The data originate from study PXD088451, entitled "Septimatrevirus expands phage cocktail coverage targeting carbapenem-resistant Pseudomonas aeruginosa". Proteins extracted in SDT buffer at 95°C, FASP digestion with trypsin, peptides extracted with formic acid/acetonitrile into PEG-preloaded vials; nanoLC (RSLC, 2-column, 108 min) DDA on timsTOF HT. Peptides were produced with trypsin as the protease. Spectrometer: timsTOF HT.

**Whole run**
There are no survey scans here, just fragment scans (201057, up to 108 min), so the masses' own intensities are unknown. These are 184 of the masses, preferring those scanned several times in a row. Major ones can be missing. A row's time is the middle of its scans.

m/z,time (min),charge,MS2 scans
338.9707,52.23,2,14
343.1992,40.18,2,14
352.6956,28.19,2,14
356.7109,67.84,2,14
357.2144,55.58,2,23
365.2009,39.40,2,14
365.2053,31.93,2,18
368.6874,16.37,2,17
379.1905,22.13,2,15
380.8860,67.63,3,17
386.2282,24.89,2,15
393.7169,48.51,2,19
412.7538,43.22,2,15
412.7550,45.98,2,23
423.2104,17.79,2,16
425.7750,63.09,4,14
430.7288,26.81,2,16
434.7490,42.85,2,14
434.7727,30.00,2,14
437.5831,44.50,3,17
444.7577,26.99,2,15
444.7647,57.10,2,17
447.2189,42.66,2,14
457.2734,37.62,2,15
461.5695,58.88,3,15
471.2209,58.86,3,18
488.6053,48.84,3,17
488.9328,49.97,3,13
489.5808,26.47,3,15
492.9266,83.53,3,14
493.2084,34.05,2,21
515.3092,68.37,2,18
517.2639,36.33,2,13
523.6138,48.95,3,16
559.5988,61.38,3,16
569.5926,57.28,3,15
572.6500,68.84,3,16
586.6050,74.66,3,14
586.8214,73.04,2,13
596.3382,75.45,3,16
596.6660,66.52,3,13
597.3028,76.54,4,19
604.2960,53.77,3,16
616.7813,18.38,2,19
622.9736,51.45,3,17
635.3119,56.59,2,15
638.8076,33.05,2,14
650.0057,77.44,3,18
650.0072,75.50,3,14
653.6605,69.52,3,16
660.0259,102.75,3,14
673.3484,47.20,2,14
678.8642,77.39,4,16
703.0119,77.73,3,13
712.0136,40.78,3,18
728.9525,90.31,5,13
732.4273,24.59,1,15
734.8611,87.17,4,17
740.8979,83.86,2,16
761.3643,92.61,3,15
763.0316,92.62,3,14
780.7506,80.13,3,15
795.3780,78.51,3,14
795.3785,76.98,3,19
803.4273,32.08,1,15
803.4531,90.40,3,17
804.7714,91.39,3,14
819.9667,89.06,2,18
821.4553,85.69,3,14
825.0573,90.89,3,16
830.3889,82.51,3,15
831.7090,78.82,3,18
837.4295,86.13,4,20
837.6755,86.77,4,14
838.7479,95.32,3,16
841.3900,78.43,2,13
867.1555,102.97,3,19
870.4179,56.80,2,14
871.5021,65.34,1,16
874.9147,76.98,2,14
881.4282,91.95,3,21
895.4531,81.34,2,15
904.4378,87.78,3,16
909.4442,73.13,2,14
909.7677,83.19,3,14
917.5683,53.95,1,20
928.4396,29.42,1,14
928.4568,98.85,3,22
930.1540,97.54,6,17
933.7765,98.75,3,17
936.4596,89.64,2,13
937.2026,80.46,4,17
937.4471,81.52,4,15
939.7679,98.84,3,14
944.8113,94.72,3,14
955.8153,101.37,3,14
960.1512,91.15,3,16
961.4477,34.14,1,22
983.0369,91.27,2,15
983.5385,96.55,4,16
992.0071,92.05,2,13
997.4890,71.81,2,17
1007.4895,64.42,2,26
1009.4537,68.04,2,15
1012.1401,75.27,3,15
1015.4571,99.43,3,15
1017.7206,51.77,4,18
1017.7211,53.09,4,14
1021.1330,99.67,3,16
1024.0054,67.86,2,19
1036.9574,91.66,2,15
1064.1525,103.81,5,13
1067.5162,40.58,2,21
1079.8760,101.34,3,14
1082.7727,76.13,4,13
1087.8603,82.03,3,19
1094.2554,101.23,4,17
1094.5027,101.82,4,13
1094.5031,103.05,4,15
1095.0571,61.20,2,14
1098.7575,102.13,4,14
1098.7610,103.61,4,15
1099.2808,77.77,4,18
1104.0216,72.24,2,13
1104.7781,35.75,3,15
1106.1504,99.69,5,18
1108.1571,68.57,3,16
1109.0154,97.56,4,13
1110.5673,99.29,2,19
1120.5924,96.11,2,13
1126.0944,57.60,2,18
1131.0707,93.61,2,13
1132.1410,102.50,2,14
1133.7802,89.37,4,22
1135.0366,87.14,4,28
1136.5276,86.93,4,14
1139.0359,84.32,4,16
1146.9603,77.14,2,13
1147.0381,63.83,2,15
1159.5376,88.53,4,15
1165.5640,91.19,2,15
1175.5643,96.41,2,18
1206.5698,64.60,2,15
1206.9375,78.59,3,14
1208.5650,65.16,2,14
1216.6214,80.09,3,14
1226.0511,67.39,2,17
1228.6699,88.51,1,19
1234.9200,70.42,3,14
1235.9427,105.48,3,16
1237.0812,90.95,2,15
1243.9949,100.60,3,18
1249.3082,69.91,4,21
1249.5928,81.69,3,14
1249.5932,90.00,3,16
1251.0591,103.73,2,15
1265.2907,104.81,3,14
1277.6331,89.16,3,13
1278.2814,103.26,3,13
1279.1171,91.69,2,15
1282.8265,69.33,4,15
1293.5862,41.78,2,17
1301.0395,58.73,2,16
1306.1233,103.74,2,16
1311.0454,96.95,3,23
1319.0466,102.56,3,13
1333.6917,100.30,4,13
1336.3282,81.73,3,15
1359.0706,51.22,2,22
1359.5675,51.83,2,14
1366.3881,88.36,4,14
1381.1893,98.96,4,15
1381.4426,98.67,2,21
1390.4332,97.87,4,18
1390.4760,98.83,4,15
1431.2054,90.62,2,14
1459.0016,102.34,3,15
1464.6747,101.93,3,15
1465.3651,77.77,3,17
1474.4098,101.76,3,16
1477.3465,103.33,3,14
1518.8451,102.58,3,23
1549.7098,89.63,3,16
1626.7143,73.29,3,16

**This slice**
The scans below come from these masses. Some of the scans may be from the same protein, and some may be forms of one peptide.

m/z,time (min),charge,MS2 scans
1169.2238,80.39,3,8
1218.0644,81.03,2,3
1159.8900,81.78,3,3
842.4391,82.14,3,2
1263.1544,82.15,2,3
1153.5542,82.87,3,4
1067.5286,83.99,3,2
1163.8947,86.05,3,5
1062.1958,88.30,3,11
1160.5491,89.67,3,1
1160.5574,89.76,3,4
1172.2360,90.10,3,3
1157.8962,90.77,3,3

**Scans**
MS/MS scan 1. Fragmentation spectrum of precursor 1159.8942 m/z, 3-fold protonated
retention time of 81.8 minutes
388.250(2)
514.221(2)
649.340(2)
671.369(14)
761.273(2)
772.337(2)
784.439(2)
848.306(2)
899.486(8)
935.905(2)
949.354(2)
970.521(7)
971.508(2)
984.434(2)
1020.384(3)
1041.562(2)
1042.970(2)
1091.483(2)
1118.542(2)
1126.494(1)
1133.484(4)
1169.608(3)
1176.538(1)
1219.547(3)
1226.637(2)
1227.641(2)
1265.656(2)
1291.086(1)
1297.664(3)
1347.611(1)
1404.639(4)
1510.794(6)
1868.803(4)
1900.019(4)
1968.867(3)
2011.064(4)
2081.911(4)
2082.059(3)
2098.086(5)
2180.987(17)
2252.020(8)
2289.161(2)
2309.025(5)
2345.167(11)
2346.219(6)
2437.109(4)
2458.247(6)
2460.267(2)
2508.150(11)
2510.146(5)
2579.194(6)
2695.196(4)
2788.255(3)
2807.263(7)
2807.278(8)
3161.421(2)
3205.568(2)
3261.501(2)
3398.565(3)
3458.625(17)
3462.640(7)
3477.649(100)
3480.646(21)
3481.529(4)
Peptide call: SADPQDM[+15.9949]STALGW[+3.9949]STSNVVNVAGQAADLPDAAVAK - fairly high
Matched peaks:
388.25,y(4)
671.37,y(7) +PDA
899.49,y(9) +DL
970.52,y(10) +A
1041.56,y(11) +A
1169.61,y(12) +Q
1226.64,y(13) +G
1297.66,y(14) +A
649.34,y(14)++
1510.79,y(16) +NV
2011.06,y(21)
2098.09,y(22) +S
2345.17,y(24) +GW[+3.9949]
2458.25,y(25) +L
761.27,b(7)
848.31,b(8) +S
949.35,b(9) +T
1020.38,b(10) +A
1133.48,b(11) +L
1868.80,b(18)
2081.91,b(20) +VN
2180.99,b(21) +V
2252.02,b(22) +A
2309.03,b(23) +G
2437.11,b(24) +Q
2508.15,b(25) +A
2579.19,b(26) +A
2807.28,b(28) +DL
3161.42,b(32)
1126.49,b(12)-CH4SO
3477.65,precursor
1227.64,y(13) isotope

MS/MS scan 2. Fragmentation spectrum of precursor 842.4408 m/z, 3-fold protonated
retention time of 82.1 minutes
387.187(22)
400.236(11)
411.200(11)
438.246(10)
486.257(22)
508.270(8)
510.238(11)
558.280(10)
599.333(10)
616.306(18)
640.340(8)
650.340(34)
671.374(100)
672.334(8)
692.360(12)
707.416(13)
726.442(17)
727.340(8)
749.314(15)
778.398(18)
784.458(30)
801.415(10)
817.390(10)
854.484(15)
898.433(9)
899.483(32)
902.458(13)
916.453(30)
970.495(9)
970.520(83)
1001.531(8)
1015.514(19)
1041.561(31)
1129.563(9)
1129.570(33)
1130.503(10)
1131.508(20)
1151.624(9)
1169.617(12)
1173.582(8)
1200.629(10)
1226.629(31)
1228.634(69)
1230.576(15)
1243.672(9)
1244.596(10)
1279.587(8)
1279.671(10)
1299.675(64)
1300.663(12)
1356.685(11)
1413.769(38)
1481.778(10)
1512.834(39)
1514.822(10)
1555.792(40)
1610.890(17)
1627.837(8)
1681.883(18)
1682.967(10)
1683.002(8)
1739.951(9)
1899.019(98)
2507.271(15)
Compared with scan 1, this peptide measures about 952.36 Da lighter. Recurring here: that scan's y(7), y(9), y(10), y(11), y(12) and y(13). Moved by the same mass: scan 1's b(18) to 916.45 (b(9) here), b(20) to 1129.56 (b(11) here), b(21) to 1228.63 (b(12) here), b(22) to 1299.68 (b(13) here), b(23) to 1356.69 (b(14) here).
Peptide call: ALGWSTSNVVNVAGQAADLPDAAVAK - high
Matched peaks:
671.37,y(7)
784.46,y(8) +L
899.48,y(9) +D
970.52,y(10) +A
1041.56,y(11) +A
1169.62,y(12) +Q
1226.63,y(13) +G
616.31,b(6)
817.39,b(8) +SN
916.45,b(9) +V
1015.51,b(10) +V
1129.56,b(11) +N
1228.63,b(12) +V
1299.68,b(13) +A
1356.69,b(14) +G
1555.79,b(16) +QA
1279.67,y(14)-H2O
640.34,y(14)-H2O++
898.43,b(9)-H2O

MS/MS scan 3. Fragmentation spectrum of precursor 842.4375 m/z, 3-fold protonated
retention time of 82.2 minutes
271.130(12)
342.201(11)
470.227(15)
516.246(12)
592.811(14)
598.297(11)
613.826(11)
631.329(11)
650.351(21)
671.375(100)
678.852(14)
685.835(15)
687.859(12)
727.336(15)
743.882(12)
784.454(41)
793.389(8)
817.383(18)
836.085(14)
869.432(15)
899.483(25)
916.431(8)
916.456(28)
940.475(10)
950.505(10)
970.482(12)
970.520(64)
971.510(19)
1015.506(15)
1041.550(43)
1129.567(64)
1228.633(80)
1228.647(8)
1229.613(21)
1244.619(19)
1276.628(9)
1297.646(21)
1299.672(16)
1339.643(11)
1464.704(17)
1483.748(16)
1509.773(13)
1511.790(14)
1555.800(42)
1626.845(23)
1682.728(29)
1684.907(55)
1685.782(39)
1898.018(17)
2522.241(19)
The same precursor as scan 2 and at about the same time. Recurring here: scan 2's b(12), b(13), b(16), y(7), y(8), y(9), y(10) and y(11).
Peptide call: ALGWSTSNVVNVAGQAADLPDAAVAK - fairly high
Matched peaks:
671.38,y(7)
784.45,y(8) +L
899.48,y(9) +D
970.52,y(10) +A
1041.55,y(11) +A
613.83,y(13)++ +GQ
817.38,b(8)
916.46,b(9) +V
1015.51,b(10) +V
1129.57,b(11) +N
1228.63,b(12) +V
1299.67,b(13) +A
1555.80,b(16) +GQA
1626.85,b(17) +A
598.30,b(6)-H2O

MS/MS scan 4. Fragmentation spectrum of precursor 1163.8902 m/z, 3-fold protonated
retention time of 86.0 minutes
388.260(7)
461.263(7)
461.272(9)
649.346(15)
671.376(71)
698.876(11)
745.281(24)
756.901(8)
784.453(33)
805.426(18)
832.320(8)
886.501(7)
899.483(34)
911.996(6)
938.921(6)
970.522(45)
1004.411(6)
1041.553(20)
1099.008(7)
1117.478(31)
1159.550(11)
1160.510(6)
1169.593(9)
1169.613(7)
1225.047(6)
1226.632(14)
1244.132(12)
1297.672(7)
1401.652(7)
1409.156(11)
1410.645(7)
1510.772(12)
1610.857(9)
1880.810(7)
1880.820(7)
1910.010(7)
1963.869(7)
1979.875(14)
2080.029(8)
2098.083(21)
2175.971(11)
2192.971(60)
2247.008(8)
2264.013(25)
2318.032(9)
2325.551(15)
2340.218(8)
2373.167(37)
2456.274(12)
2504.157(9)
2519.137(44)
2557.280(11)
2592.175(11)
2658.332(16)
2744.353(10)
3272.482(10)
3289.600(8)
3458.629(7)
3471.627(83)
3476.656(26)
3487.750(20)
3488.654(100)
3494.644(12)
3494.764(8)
Against scan 2, this peptide measures about 964.35 Da heavier. Shared peaks include that scan's y(7), y(8), y(9), y(10), y(11), y(12) and y(13). Shifted by that mass: that scan's b(9) to 1880.81 (b(18) here), b(10) to 1979.88 (b(19) here), b(12) to 2192.97 (b(21) here), b(13) to 2264.01 (b(22) here).
Peptide call: SADPQDMSTALGW[+31.9898]STSNVVNVAGQAADLPDAAVAK - fairly high
Matched peaks:
388.26,y(4)
671.38,y(7) +PDA
784.45,y(8) +L
899.48,y(9) +D
970.52,y(10) +A
1041.55,y(11) +A
1169.61,y(12) +Q
1226.63,y(13) +G
1297.67,y(14) +A
649.35,y(14)++
698.88,y(15)++ +V
1510.77,y(16) +N
805.43,y(17)++ +V
912.00,y(19)++ +NV
1910.01,y(20) +S
2098.08,y(22) +ST
2373.17,y(24) +GW[+31.9898]
2557.28,y(26) +AL
2658.33,y(27) +T
745.28,b(7)
832.32,b(8) +S
1004.41,b(10) +TA
1117.48,b(11) +L
1880.81,b(18)
1979.88,b(19) +V
2192.97,b(21) +NV
2264.01,b(22) +A
3272.48,b(33)
2080.03,y(22)-H2O
2175.97,b(21)-NH3
2247.01,b(22)-NH3

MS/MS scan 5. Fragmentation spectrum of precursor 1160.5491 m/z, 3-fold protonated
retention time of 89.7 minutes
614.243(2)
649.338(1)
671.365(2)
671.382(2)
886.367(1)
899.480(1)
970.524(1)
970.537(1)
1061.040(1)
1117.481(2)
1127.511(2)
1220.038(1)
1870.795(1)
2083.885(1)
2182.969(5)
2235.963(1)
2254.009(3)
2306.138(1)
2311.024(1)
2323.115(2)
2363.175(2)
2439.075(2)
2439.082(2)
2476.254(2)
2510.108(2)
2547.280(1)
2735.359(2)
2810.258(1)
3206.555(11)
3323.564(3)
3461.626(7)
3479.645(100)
Peptide call: unknown

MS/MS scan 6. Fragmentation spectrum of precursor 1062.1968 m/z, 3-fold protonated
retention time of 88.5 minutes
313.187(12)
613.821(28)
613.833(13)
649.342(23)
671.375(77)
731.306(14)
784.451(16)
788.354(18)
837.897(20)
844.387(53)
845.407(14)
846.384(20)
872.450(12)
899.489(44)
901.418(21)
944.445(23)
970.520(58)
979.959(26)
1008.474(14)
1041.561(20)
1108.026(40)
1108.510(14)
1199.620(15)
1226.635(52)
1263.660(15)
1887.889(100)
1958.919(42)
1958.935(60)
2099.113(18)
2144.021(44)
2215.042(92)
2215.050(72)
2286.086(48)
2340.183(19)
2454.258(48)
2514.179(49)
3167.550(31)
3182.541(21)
Relative to scan 2, this peptide measures about 659.27 Da heavier. Shared peaks include scan 2's y(7), y(8), y(9), y(10), y(11) and y(13). Shifted by that mass: scan 2's b(12) to 1887.89 (b(18) here), b(13) to 1958.94 (b(19) here), b(16) to 2215.04 (b(22) here).
Peptide call: PQDMSTALGWSTSNVVNVAGQAADLPDAAVAK - fairly high
Matched peaks:
671.38,y(7)
784.45,y(8) +L
899.49,y(9) +D
970.52,y(10) +A
1041.56,y(11) +A
1226.64,y(13) +GQ
613.82,y(13)++
649.34,y(14)++ +A
2454.26,y(25)
731.31,b(7)
844.39,b(8) +L
901.42,b(9) +G
1887.89,b(18)
1958.94,b(19) +A
2144.02,b(21) +GQ
2215.04,b(22) +A
2286.09,b(23) +A
2514.18,b(25) +DL
313.19,NVV internal

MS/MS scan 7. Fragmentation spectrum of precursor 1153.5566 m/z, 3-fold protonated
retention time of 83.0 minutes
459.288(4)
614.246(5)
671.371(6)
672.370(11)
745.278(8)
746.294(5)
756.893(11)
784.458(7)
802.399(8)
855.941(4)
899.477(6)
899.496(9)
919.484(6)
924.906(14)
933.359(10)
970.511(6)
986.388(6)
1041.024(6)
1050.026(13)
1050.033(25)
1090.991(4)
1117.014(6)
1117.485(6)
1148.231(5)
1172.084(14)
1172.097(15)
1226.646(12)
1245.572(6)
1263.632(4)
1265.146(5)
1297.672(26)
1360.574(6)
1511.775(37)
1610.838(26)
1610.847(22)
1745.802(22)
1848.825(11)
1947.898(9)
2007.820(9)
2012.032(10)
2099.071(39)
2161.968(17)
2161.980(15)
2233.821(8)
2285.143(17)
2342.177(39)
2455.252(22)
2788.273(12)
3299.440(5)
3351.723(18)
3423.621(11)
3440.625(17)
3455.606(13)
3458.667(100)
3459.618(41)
Against scan 4, this peptide measures about 31.00 Da lighter. The peaks in common include scan 4's b(7), b(11), y(7), y(8), y(9), y(10), y(13) and y(14). Shifted by that mass: that scan's b(21) to 2161.97, y(24) to 2342.18.
Peptide call: SADPQDMSTALGWSTSNVVN[+0.9840]VAGQAADLPDAAVAK - high
Matched peaks:
459.29,y(5)
671.37,y(7) +PD
784.46,y(8) +L
899.48,y(9) +D
970.51,y(10) +A
1226.65,y(13) +GQA
1297.67,y(14) +A
1511.78,y(16) +N[+0.9840]V
1610.84,y(17) +V
2012.03,y(21)
2099.07,y(22) +S
1050.03,y(22)++
2285.14,y(23) +W
2342.18,y(24) +G
2455.25,y(25) +L
1263.63,y(26)++ +A
614.25,b(6)
745.28,b(7) +M
933.36,b(9) +ST
1117.49,b(11) +AL
1360.57,b(13) +GW
1848.83,b(18)
1947.90,b(19) +V
2161.97,b(21) +N[+0.9840]V
2788.27,b(28)
1041.02,y(22)-H2O++
986.39,b(10)-H2O

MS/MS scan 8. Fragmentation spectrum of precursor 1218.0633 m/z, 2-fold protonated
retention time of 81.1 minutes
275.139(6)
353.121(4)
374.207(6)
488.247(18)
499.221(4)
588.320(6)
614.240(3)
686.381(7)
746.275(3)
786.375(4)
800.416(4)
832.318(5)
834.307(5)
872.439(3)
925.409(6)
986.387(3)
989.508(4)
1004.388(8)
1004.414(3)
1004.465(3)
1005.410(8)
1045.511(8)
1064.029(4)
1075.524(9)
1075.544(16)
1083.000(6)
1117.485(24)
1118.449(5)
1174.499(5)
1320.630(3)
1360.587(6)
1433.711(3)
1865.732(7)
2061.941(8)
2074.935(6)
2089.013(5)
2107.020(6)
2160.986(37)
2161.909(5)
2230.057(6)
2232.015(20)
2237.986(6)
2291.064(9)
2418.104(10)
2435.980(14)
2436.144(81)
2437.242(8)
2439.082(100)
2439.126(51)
Compared with scan 7, the neutral mass is about 1023.54 Da lighter. Recurring here: scan 7's b(6), b(11) and b(13). Shifted by that mass: that scan's y(16) to 488.25 (y(5) here), y(22) to 1075.54 (y(11) here).
Peptide call: SADPQDMSTALGWSTSNVVNVAGQ - high
Matched peaks:
275.14,y(3) +AGQ
374.21,y(4) +V
488.25,y(5) +N
686.38,y(7) +VV
800.42,y(8) +N
1075.54,y(11) +STS
499.22,b(5)
614.24,b(6) +D
832.32,b(8) +MS
1004.39,b(10) +TA
1117.49,b(11) +L
1174.50,b(12) +G
1360.59,b(13) +W
2061.94,b(20)
2160.99,b(21) +V
2232.02,b(22) +A
986.39,b(10)-H2O

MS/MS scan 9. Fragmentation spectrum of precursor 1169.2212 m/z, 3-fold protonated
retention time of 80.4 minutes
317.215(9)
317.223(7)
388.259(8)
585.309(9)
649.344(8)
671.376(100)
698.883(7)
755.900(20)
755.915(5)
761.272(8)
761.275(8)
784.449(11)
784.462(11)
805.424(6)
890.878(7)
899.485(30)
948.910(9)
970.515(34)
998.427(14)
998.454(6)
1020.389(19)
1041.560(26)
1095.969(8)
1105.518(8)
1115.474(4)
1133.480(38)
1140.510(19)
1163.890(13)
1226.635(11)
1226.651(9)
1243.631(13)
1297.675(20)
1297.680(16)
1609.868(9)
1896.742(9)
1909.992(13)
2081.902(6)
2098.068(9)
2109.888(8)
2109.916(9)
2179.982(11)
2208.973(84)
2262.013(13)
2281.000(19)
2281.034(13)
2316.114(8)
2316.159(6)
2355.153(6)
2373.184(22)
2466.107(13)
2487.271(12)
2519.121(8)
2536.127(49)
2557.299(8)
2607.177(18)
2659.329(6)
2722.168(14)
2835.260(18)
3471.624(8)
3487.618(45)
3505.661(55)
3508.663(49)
Relative to scan 4, the neutral mass is about 15.99 Da heavier. The peaks in common include scan 4's y(14), y(14)++, y(15)++, y(17)++, y(20), y(22), y(24) and y(26). Shifted by that mass: scan 4's b(7) to 761.28, b(10) to 1020.39, b(11) to 1133.48, b(21) to 2208.97.
Peptide call: SADPQDM[+15.9949]STALGW[+31.9898]STSNVVNVAGQAADLPDAAVAK - medium
Matched peaks:
317.22,y(3) +VAK
388.26,y(4) +A
671.38,y(7) +PDA
784.46,y(8) +L
899.49,y(9) +D
970.52,y(10) +A
1041.56,y(11) +A
585.31,y(12)++ +Q
1226.64,y(13) +G
1297.68,y(14) +A
649.34,y(14)++
698.88,y(15)++ +V
755.90,y(16)++ +N
1609.87,y(17) +V
805.42,y(17)++
1909.99,y(20) +SNV
2098.07,y(22) +ST
2316.16,y(23) +W[+31.9898]
2373.18,y(24) +G
1243.63,y(25)++ +L
2557.30,y(26) +A
761.28,b(7)
1020.39,b(10) +STA
1133.48,b(11) +L
2109.92,b(20)
2208.97,b(21) +V
2536.13,b(25)
2607.18,b(26) +A
2722.17,b(27) +D
2835.26,b(28) +L
2355.15,y(24)-H2O
1115.47,b(11)-H2O
2262.01,b(22)-H2O
2519.12,b(25)-NH3
2081.90,a(20)
3505.66,precursor

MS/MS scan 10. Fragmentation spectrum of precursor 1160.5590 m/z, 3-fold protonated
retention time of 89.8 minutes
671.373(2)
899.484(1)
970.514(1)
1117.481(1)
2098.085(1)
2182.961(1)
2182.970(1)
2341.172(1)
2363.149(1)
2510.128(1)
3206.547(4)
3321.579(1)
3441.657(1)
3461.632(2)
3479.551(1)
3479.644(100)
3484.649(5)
Peptide call: SADPQDMSTALGWSTSNVVNVAGQAADLPDAAVAK with a sodium ion in place of a proton (+21.982 Da); the site is not settled - low
Matched peaks:
671.37,y(7)
899.48,y(9) +DL
970.51,y(10) +A
2098.09,y(22)
2341.17,y(24) +GW
3206.55,y(32)
3321.58,y(33) +D
2182.97,b(21)
2510.13,b(25)
3479.64,precursor

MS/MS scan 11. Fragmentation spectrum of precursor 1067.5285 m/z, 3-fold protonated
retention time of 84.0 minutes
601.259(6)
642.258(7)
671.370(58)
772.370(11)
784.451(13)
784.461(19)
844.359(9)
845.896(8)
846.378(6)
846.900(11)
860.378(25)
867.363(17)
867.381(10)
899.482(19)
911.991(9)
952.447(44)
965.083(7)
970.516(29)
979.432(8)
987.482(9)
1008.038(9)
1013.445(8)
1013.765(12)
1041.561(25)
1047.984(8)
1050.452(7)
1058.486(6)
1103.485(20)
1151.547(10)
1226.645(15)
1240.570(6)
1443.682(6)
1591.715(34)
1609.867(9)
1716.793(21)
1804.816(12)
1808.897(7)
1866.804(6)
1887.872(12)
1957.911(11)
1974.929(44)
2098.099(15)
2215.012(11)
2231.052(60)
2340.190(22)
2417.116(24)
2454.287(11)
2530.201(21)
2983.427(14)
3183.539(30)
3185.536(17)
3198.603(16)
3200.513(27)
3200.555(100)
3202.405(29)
Compared with scan 6, this peptide measures about 16.00 Da heavier. Recurring here: that scan's y(7), y(8), y(9), y(10), y(11), y(13) and y(25). Shifted by that mass: scan 6's b(8) to 860.38, b(19) to 1974.93, b(22) to 2231.05, b(25) to 2530.20.
Peptide call: PQDM[+15.9949]STALGWSTSNVVNVAGQAADLPDAAVAK - medium; PQDMSTALGW[+15.9949]STSNVVNVAGQAADLPDAAVAK - very low
Matched peaks for the leading candidate:
671.37,y(7)
784.46,y(8) +L
899.48,y(9) +D
970.52,y(10) +A
1041.56,y(11) +A
1226.65,y(13) +GQ
1609.87,y(17)
911.99,y(19)++ +NV
2098.10,y(22) +STS
2454.29,y(25) +LGW
860.38,b(8)
1103.49,b(10) +GW
1591.72,b(15)
1804.82,b(17) +VN
1974.93,b(19) +VA
2231.05,b(22) +GQA
2417.12,b(24) +AD
2530.20,b(25) +L
2983.43,b(30)
1957.91,b(19)-NH3
3200.56,precursor

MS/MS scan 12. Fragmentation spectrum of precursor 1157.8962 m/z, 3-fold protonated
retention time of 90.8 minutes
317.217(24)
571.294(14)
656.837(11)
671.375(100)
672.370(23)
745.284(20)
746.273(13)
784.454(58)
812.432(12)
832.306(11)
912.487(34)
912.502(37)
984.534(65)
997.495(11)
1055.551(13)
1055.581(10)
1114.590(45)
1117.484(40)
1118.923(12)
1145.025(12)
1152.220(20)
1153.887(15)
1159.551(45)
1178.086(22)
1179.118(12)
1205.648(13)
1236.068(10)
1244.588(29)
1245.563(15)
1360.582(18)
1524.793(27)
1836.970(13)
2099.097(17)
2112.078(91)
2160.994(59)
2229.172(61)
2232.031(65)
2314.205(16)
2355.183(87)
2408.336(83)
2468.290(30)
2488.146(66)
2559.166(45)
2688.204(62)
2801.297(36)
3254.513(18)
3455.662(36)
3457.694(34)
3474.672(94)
Peptide call: none found

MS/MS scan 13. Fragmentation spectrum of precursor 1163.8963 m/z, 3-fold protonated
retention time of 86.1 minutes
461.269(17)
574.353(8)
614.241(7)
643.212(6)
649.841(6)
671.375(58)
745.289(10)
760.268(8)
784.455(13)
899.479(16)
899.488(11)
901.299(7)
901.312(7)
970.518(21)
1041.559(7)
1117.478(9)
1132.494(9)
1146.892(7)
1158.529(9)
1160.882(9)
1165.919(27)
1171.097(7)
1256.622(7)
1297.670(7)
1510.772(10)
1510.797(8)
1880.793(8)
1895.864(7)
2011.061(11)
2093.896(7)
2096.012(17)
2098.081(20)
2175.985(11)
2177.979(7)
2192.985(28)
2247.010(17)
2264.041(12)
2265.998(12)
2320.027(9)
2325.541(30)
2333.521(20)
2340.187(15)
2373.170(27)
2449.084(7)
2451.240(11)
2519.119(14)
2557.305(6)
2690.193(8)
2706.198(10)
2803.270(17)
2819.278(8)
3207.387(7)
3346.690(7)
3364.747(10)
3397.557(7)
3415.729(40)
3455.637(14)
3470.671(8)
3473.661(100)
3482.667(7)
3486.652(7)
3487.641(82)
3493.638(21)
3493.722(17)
Peptide call: SADPQDMSTALGW[+31.9898]STSNVVNVAGQAADLPDAAVAK - low
Matched peaks:
671.38,y(7)
784.46,y(8) +L
899.48,y(9) +D
970.52,y(10) +A
1041.56,y(11) +A
1297.67,y(14) +AGQ
1510.80,y(16) +NV
2011.06,y(21)
2098.08,y(22) +S
2373.17,y(24) +GW[+31.9898]
2557.31,y(26) +AL
614.24,b(6)
745.29,b(7) +M
1117.48,b(11)
1880.79,b(18)
2093.90,b(20) +VN
2192.99,b(21) +V
2264.04,b(22) +A
2449.08,b(24) +GQ
2706.20,b(27) +AAD
2819.28,b(28) +L
2175.99,b(21)-NH3
2247.01,b(22)-NH3

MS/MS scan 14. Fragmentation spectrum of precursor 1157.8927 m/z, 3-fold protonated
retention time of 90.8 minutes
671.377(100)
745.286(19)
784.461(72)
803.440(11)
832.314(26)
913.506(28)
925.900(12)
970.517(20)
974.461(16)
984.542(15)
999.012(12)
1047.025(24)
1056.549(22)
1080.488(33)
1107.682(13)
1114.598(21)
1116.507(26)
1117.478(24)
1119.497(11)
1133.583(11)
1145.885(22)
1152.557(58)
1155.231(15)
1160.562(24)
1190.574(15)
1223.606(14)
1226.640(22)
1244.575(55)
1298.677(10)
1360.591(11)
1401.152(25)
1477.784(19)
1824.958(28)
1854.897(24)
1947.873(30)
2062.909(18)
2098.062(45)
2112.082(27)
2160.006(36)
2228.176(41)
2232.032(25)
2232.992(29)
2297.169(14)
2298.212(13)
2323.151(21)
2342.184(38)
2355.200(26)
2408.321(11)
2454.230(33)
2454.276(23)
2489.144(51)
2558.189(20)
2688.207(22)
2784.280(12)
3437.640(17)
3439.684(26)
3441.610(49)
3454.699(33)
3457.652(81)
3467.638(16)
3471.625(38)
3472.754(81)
Peptide call: unidentified

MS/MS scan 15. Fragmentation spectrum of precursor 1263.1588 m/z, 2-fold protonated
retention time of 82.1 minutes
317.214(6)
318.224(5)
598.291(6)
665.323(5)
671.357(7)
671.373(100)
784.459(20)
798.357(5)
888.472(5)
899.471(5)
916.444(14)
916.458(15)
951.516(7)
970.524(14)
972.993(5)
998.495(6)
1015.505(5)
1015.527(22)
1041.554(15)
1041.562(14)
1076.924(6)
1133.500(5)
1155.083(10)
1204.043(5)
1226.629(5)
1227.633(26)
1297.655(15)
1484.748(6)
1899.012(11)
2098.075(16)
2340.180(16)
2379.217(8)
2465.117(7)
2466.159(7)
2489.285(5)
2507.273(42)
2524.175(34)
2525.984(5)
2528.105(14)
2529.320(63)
The same neutral mass as scan 2, in a different charge state and at about the same time. Shared peaks include scan 2's b(9), b(10), y(7), y(8), y(9), y(10), y(11) and y(13).
Peptide call: ALGWSTSNVVNVAGQAADLPDAAVAK - high
Matched peaks:
317.21,y(3) +VAK
671.37,y(7)
784.46,y(8) +L
899.47,y(9) +D
970.52,y(10) +A
1041.55,y(11) +A
1226.63,y(13) +GQ
1297.66,y(14) +A
2098.08,y(22)
1227.63,y(25)++ +LGW
916.46,b(9)
1015.53,b(10) +V
1484.75,b(15)
2379.22,b(25)
598.29,b(6)-H2O
998.50,b(10)-NH3

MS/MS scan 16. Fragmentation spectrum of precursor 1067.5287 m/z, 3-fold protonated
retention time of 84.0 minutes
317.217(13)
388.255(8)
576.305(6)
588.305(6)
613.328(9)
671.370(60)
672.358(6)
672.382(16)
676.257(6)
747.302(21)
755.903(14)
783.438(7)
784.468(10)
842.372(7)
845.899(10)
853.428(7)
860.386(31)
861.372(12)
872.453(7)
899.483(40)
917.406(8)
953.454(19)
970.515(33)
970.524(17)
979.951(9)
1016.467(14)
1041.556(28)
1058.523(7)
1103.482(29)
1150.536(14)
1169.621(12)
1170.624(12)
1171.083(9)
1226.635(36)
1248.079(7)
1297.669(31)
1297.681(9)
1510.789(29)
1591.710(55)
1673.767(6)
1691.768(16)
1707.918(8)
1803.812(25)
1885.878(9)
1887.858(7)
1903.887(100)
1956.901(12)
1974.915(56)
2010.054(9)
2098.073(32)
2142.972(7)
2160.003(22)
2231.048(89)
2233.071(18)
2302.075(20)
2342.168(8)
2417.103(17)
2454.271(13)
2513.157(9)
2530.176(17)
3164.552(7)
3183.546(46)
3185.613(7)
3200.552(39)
Against scan 6, the neutral mass is about 16.00 Da heavier. Recurring here: that scan's y(7), y(8), y(9), y(10), y(11), y(13) and y(25). Moved by the same mass: that scan's b(7) to 747.30, b(8) to 860.39, b(9) to 917.41, b(18) to 1903.89, b(19) to 1974.92.
Peptide call: PQDM[+15.9949]STALGWSTSNVVNVAGQAADLPDAAVAK - fairly high
Matched peaks:
317.22,y(3) +VAK
388.26,y(4) +A
671.37,y(7) +PDA
784.47,y(8) +L
899.48,y(9) +D
970.52,y(10) +A
1041.56,y(11) +A
1169.62,y(12) +Q
1226.64,y(13) +G
1297.67,y(14) +A
1510.79,y(16) +NV
755.90,y(16)++
2098.07,y(22)
1171.08,y(24)++ +GW
2454.27,y(25) +L
676.26,b(6)
747.30,b(7) +A
860.39,b(8) +L
917.41,b(9) +G
1103.48,b(10) +W
1591.71,b(15)
1903.89,b(18) +VNV
1974.92,b(19) +A
2160.00,b(21) +GQ
2231.05,b(22) +A
2302.08,b(23) +A
2417.10,b(24) +D
2530.18,b(25) +L
576.31,y(12)-H2O++
842.37,b(8)-H2O
1673.77,b(16)-NH3
1885.88,b(18)-H2O
1956.90,b(19)-H2O
2142.97,b(21)-NH3
2513.16,b(25)-NH3
3200.55,precursor
1170.62,y(12) isotope

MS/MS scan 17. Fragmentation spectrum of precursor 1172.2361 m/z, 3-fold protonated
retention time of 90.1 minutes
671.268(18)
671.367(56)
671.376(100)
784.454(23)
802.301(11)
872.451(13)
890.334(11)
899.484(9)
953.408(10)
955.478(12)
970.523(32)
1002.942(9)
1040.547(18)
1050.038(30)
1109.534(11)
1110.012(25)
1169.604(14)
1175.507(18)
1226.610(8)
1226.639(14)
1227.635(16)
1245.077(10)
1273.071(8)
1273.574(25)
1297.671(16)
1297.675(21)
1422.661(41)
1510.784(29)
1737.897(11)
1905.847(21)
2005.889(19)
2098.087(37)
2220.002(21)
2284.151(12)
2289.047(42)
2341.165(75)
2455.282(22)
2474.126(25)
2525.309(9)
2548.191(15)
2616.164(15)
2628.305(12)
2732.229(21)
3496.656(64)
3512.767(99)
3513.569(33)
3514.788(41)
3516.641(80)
Peptide call: SADPQD[+57.0215]MSTALGWSTSNVVNVAGQAADLPDAAVAK - very low; SAD[+57.0215]PQDMSTALGWSTSNVVNVAGQAADLPDAAVAK - very low; [+57.0215]-SADPQDMSTALGWSTSNVVNVAGQAADLPDAAVAK - very low
Matched peaks for the leading candidate:
671.38,y(7)
784.45,y(8) +L
899.48,y(9) +D
970.52,y(10) +A
1169.60,y(12) +QA
1226.64,y(13) +G
1297.68,y(14) +A
1510.78,y(16) +NV
2098.09,y(22)
2284.15,y(23) +W
2341.17,y(24) +G
1227.64,y(25)++ +L
2525.31,y(26) +A
671.27,b(6)
802.30,b(7) +M
1905.85,b(18)
2289.05,b(22)
2474.13,b(24) +GQ
2616.16,b(26) +AA
1040.55,y(22)-H2O++

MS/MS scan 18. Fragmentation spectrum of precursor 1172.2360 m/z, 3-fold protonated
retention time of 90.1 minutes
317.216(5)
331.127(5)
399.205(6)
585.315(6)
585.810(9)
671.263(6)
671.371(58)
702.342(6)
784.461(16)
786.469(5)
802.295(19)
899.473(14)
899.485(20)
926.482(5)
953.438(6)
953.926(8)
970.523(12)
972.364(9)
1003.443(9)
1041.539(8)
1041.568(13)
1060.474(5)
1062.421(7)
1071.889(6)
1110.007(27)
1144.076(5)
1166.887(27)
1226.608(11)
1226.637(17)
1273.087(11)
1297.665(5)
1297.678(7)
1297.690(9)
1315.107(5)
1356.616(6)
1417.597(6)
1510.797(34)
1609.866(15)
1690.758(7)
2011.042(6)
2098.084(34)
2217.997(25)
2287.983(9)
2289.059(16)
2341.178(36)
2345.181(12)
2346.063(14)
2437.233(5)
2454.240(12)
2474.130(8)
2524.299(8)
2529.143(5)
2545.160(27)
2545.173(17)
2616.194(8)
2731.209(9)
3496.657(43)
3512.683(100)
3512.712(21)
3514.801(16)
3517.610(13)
Peptide call: SAD[+57.0215]PQDMSTALGWSTSNVVNVAGQAADLPDAAVAK - very low; [+57.0215]-SADPQDMSTALGWSTSNVVNVAGQAADLPDAAVAK - very low
Matched peaks for the leading candidate:
317.22,y(3) +VAK
671.37,y(7)
784.46,y(8) +L
899.49,y(9) +D
970.52,y(10) +A
1041.57,y(11) +A
585.32,y(12)++ +Q
1226.64,y(13) +G
1297.68,y(14) +A
1510.80,y(16) +NV
1609.87,y(17) +V
2011.04,y(21)
2098.08,y(22) +S
2341.18,y(24) +GW
2454.24,y(25) +L
331.13,b(3) +SAD[+57.0215]
671.26,b(6) +PQD
802.30,b(7) +M
1417.60,b(13)
2218.00,b(21)
2289.06,b(22) +A
2346.06,b(23) +G
2474.13,b(24) +Q
2545.16,b(25) +A
2616.19,b(26) +A
2731.21,b(27) +D
2437.23,y(25)-NH3
972.36,b(9)-H2O

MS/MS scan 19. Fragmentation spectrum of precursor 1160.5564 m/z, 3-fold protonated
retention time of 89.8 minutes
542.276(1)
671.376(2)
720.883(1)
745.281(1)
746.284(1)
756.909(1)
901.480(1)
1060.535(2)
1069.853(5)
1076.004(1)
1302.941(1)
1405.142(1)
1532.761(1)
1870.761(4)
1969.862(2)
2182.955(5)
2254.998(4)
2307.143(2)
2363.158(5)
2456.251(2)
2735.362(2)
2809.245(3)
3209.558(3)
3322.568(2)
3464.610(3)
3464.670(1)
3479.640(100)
Peptide call: unassigned

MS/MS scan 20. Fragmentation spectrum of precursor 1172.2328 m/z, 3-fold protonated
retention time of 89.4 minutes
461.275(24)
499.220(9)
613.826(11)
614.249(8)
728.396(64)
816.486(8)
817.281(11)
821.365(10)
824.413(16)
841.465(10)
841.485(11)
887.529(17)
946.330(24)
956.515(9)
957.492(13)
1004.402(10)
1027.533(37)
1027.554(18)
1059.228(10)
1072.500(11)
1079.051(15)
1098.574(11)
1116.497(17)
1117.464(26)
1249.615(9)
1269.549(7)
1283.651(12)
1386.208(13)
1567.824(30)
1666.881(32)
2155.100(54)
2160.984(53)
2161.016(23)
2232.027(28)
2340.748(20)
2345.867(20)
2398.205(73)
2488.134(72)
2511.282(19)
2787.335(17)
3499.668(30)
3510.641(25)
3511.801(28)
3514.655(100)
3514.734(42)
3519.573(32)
Peptide call: SADPQDMSTALGWSTSNVVNVAGQAADLPD[+57.0215]AAVAK - very low; SADPQDMSTALGWSTSNVVNVAGQAADLPDAAVAK[+57.0215] - very low
Matched peaks for the leading candidate:
728.40,y(7)
841.49,y(8) +L
956.52,y(9) +D
1027.53,y(10) +A
1098.57,y(11) +A
613.83,y(12)++ +Q
1283.65,y(13) +G
1567.82,y(16) +NVA
1666.88,y(17) +V
2155.10,y(22)
2398.21,y(24) +GW
2511.28,y(25) +L
499.22,b(5)
614.25,b(6) +D
1004.40,b(10)
1117.46,b(11) +L
2160.98,b(21)
2232.03,b(22) +A
2488.13,b(25) +GQA
2787.34,b(28) +ADL

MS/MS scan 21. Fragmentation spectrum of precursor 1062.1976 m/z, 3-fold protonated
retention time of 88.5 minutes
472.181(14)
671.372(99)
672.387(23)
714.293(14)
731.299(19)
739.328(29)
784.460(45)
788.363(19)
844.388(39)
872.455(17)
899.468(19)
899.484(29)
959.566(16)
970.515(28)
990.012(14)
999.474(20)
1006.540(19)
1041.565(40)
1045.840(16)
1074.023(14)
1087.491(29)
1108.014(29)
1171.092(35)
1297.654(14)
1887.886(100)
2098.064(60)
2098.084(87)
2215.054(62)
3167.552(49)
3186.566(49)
The same precursor as scan 6 and at about the same time. Recurring here: scan 6's b(8), b(18), b(22), y(7), y(8), y(9), y(10) and y(11).
Peptide call: PQDMSTALGWSTSNVVNVAGQAADLPDAAVAK - fairly high
Matched peaks:
671.37,y(7)
784.46,y(8) +L
899.48,y(9) +D
970.52,y(10) +A
1041.57,y(11) +A
1297.65,y(14) +AGQ
2098.08,y(22)
1171.09,y(24)++ +GW
472.18,b(4)
731.30,b(7) +STA
844.39,b(8) +L
1087.49,b(10) +GW
1887.89,b(18)
2215.05,b(22)

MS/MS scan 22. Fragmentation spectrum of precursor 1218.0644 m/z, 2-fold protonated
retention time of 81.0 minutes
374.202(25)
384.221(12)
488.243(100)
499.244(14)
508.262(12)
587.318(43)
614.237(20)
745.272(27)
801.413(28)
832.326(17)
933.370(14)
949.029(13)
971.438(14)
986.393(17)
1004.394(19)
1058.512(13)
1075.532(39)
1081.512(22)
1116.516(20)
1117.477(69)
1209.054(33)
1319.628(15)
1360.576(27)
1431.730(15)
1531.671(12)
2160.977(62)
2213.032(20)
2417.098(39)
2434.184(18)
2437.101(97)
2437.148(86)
Same precursor as scan 8 and at about the same time. The peaks in common include scan 8's b(6), b(10), b(11), b(13), b(21), y(4), y(5) and y(11).
Peptide call: SADPQDMSTALGWSTSNVVNVAGQ - fairly high
Matched peaks:
374.20,y(4)
488.24,y(5) +N
587.32,y(6) +V
1075.53,y(11)
1431.73,y(14) +LGW
614.24,b(6)
745.27,b(7) +M
933.37,b(9) +ST
1004.39,b(10) +A
1117.48,b(11) +L
1360.58,b(13) +GW
2160.98,b(21)
1058.51,y(11)-NH3
986.39,b(10)-H2O
1209.05,precursor-H2O++
384.22,VNVA internal

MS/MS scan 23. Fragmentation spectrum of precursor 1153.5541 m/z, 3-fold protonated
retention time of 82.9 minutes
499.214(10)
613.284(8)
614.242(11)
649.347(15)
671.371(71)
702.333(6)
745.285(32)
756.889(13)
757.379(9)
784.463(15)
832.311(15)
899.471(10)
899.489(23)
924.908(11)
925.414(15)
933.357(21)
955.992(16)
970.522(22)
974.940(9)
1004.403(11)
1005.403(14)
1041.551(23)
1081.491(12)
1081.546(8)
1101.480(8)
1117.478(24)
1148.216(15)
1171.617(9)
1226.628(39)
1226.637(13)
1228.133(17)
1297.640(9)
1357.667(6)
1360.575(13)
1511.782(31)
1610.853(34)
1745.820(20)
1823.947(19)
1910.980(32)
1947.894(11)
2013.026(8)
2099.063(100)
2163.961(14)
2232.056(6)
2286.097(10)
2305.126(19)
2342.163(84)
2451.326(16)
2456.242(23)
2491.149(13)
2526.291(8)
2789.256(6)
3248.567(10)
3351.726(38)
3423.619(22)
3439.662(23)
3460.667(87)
Same precursor as scan 7 and at about the same time. Shared peaks include scan 7's y(8), y(9), y(10), y(13), y(16), y(17), y(22) and y(24).
Peptide call: SADPQDMSTALGWSTSNVVN[+0.9840]VAGQAADLPDAAVAK - fairly high
Matched peaks:
671.37,y(7)
784.46,y(8) +L
899.49,y(9) +D
970.52,y(10) +A
1041.55,y(11) +A
1226.64,y(13) +GQ
649.35,y(14)++ +A
1511.78,y(16) +N[+0.9840]V
1610.85,y(17) +V
1823.95,y(19) +NV
1910.98,y(20) +S
955.99,y(20)++
2099.06,y(22) +ST
2342.16,y(24) +GW
1228.13,y(25)++ +L
2526.29,y(26) +A
1357.67,y(28)++ +ST
499.21,b(5)
614.24,b(6) +D
745.29,b(7) +M
832.31,b(8) +S
933.36,b(9) +T
1004.40,b(10) +A
1117.48,b(11) +L
1360.58,b(13) +GW
1947.89,b(19)
1005.40,b(10) isotope

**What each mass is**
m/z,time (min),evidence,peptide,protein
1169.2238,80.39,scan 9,SADPQDM[+15.9949]STALGW[+31.9898]STSNVVNVAGQAADLPDAAVAK (uncertain),"Uncharacterized protein (A0A6M4B9K2), if the peptide is right"
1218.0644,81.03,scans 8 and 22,SADPQDMSTALGWSTSNVVNVAGQ,Uncharacterized protein (A0A6M4B9K2)
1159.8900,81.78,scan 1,SADPQDM[+15.9949]STALGW[+3.9949]STSNVVNVAGQAADLPDAAVAK,Uncharacterized protein (A0A6M4B9K2)
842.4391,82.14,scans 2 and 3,ALGWSTSNVVNVAGQAADLPDAAVAK,Uncharacterized protein (A0A6M4B9K2)
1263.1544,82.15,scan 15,ALGWSTSNVVNVAGQAADLPDAAVAK,Uncharacterized protein (A0A6M4B9K2)
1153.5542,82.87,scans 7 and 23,SADPQDMSTALGWSTSNVVN[+0.9840]VAGQAADLPDAAVAK,Uncharacterized protein (A0A6M4B9K2)
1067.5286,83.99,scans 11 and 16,PQDM[+15.9949]STALGWSTSNVVNVAGQAADLPDAAVAK,Uncharacterized protein (A0A6M4B9K2)
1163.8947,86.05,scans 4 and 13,SADPQDMSTALGW[+31.9898]STSNVVNVAGQAADLPDAAVAK,Uncharacterized protein (A0A6M4B9K2)
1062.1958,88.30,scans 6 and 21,PQDMSTALGWSTSNVVNVAGQAADLPDAAVAK,Uncharacterized protein (A0A6M4B9K2)
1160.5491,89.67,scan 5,unlabelled,-
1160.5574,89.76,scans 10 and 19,SADPQDMSTALGWSTSNVVNVAGQAADLPDAAVAK with a sodium ion in place of a proton (+21.982 Da) (unlocalised) (only a guess),"Uncharacterized protein (A0A6M4B9K2), if the peptide is right"
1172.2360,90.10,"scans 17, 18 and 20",SAD[+57.0215]PQDMSTALGWSTSNVVNVAGQAADLPDAAVAK (only a guess),"Uncharacterized protein (A0A6M4B9K2), if the peptide is right"
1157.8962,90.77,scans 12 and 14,unlabelled,-

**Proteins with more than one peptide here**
- Scans 1, 2, 3, 4, 6, 7, 8, 11, 15, 16, 21, 22 and 23: 4 peptides of Uncharacterized protein (A0A6M4B9K2, Pseudomonas phage Epa15). These scans cover residues 158-192 of its 475 residues. Scans 9, 10, 13, 17, 18 and 20 may belong here too.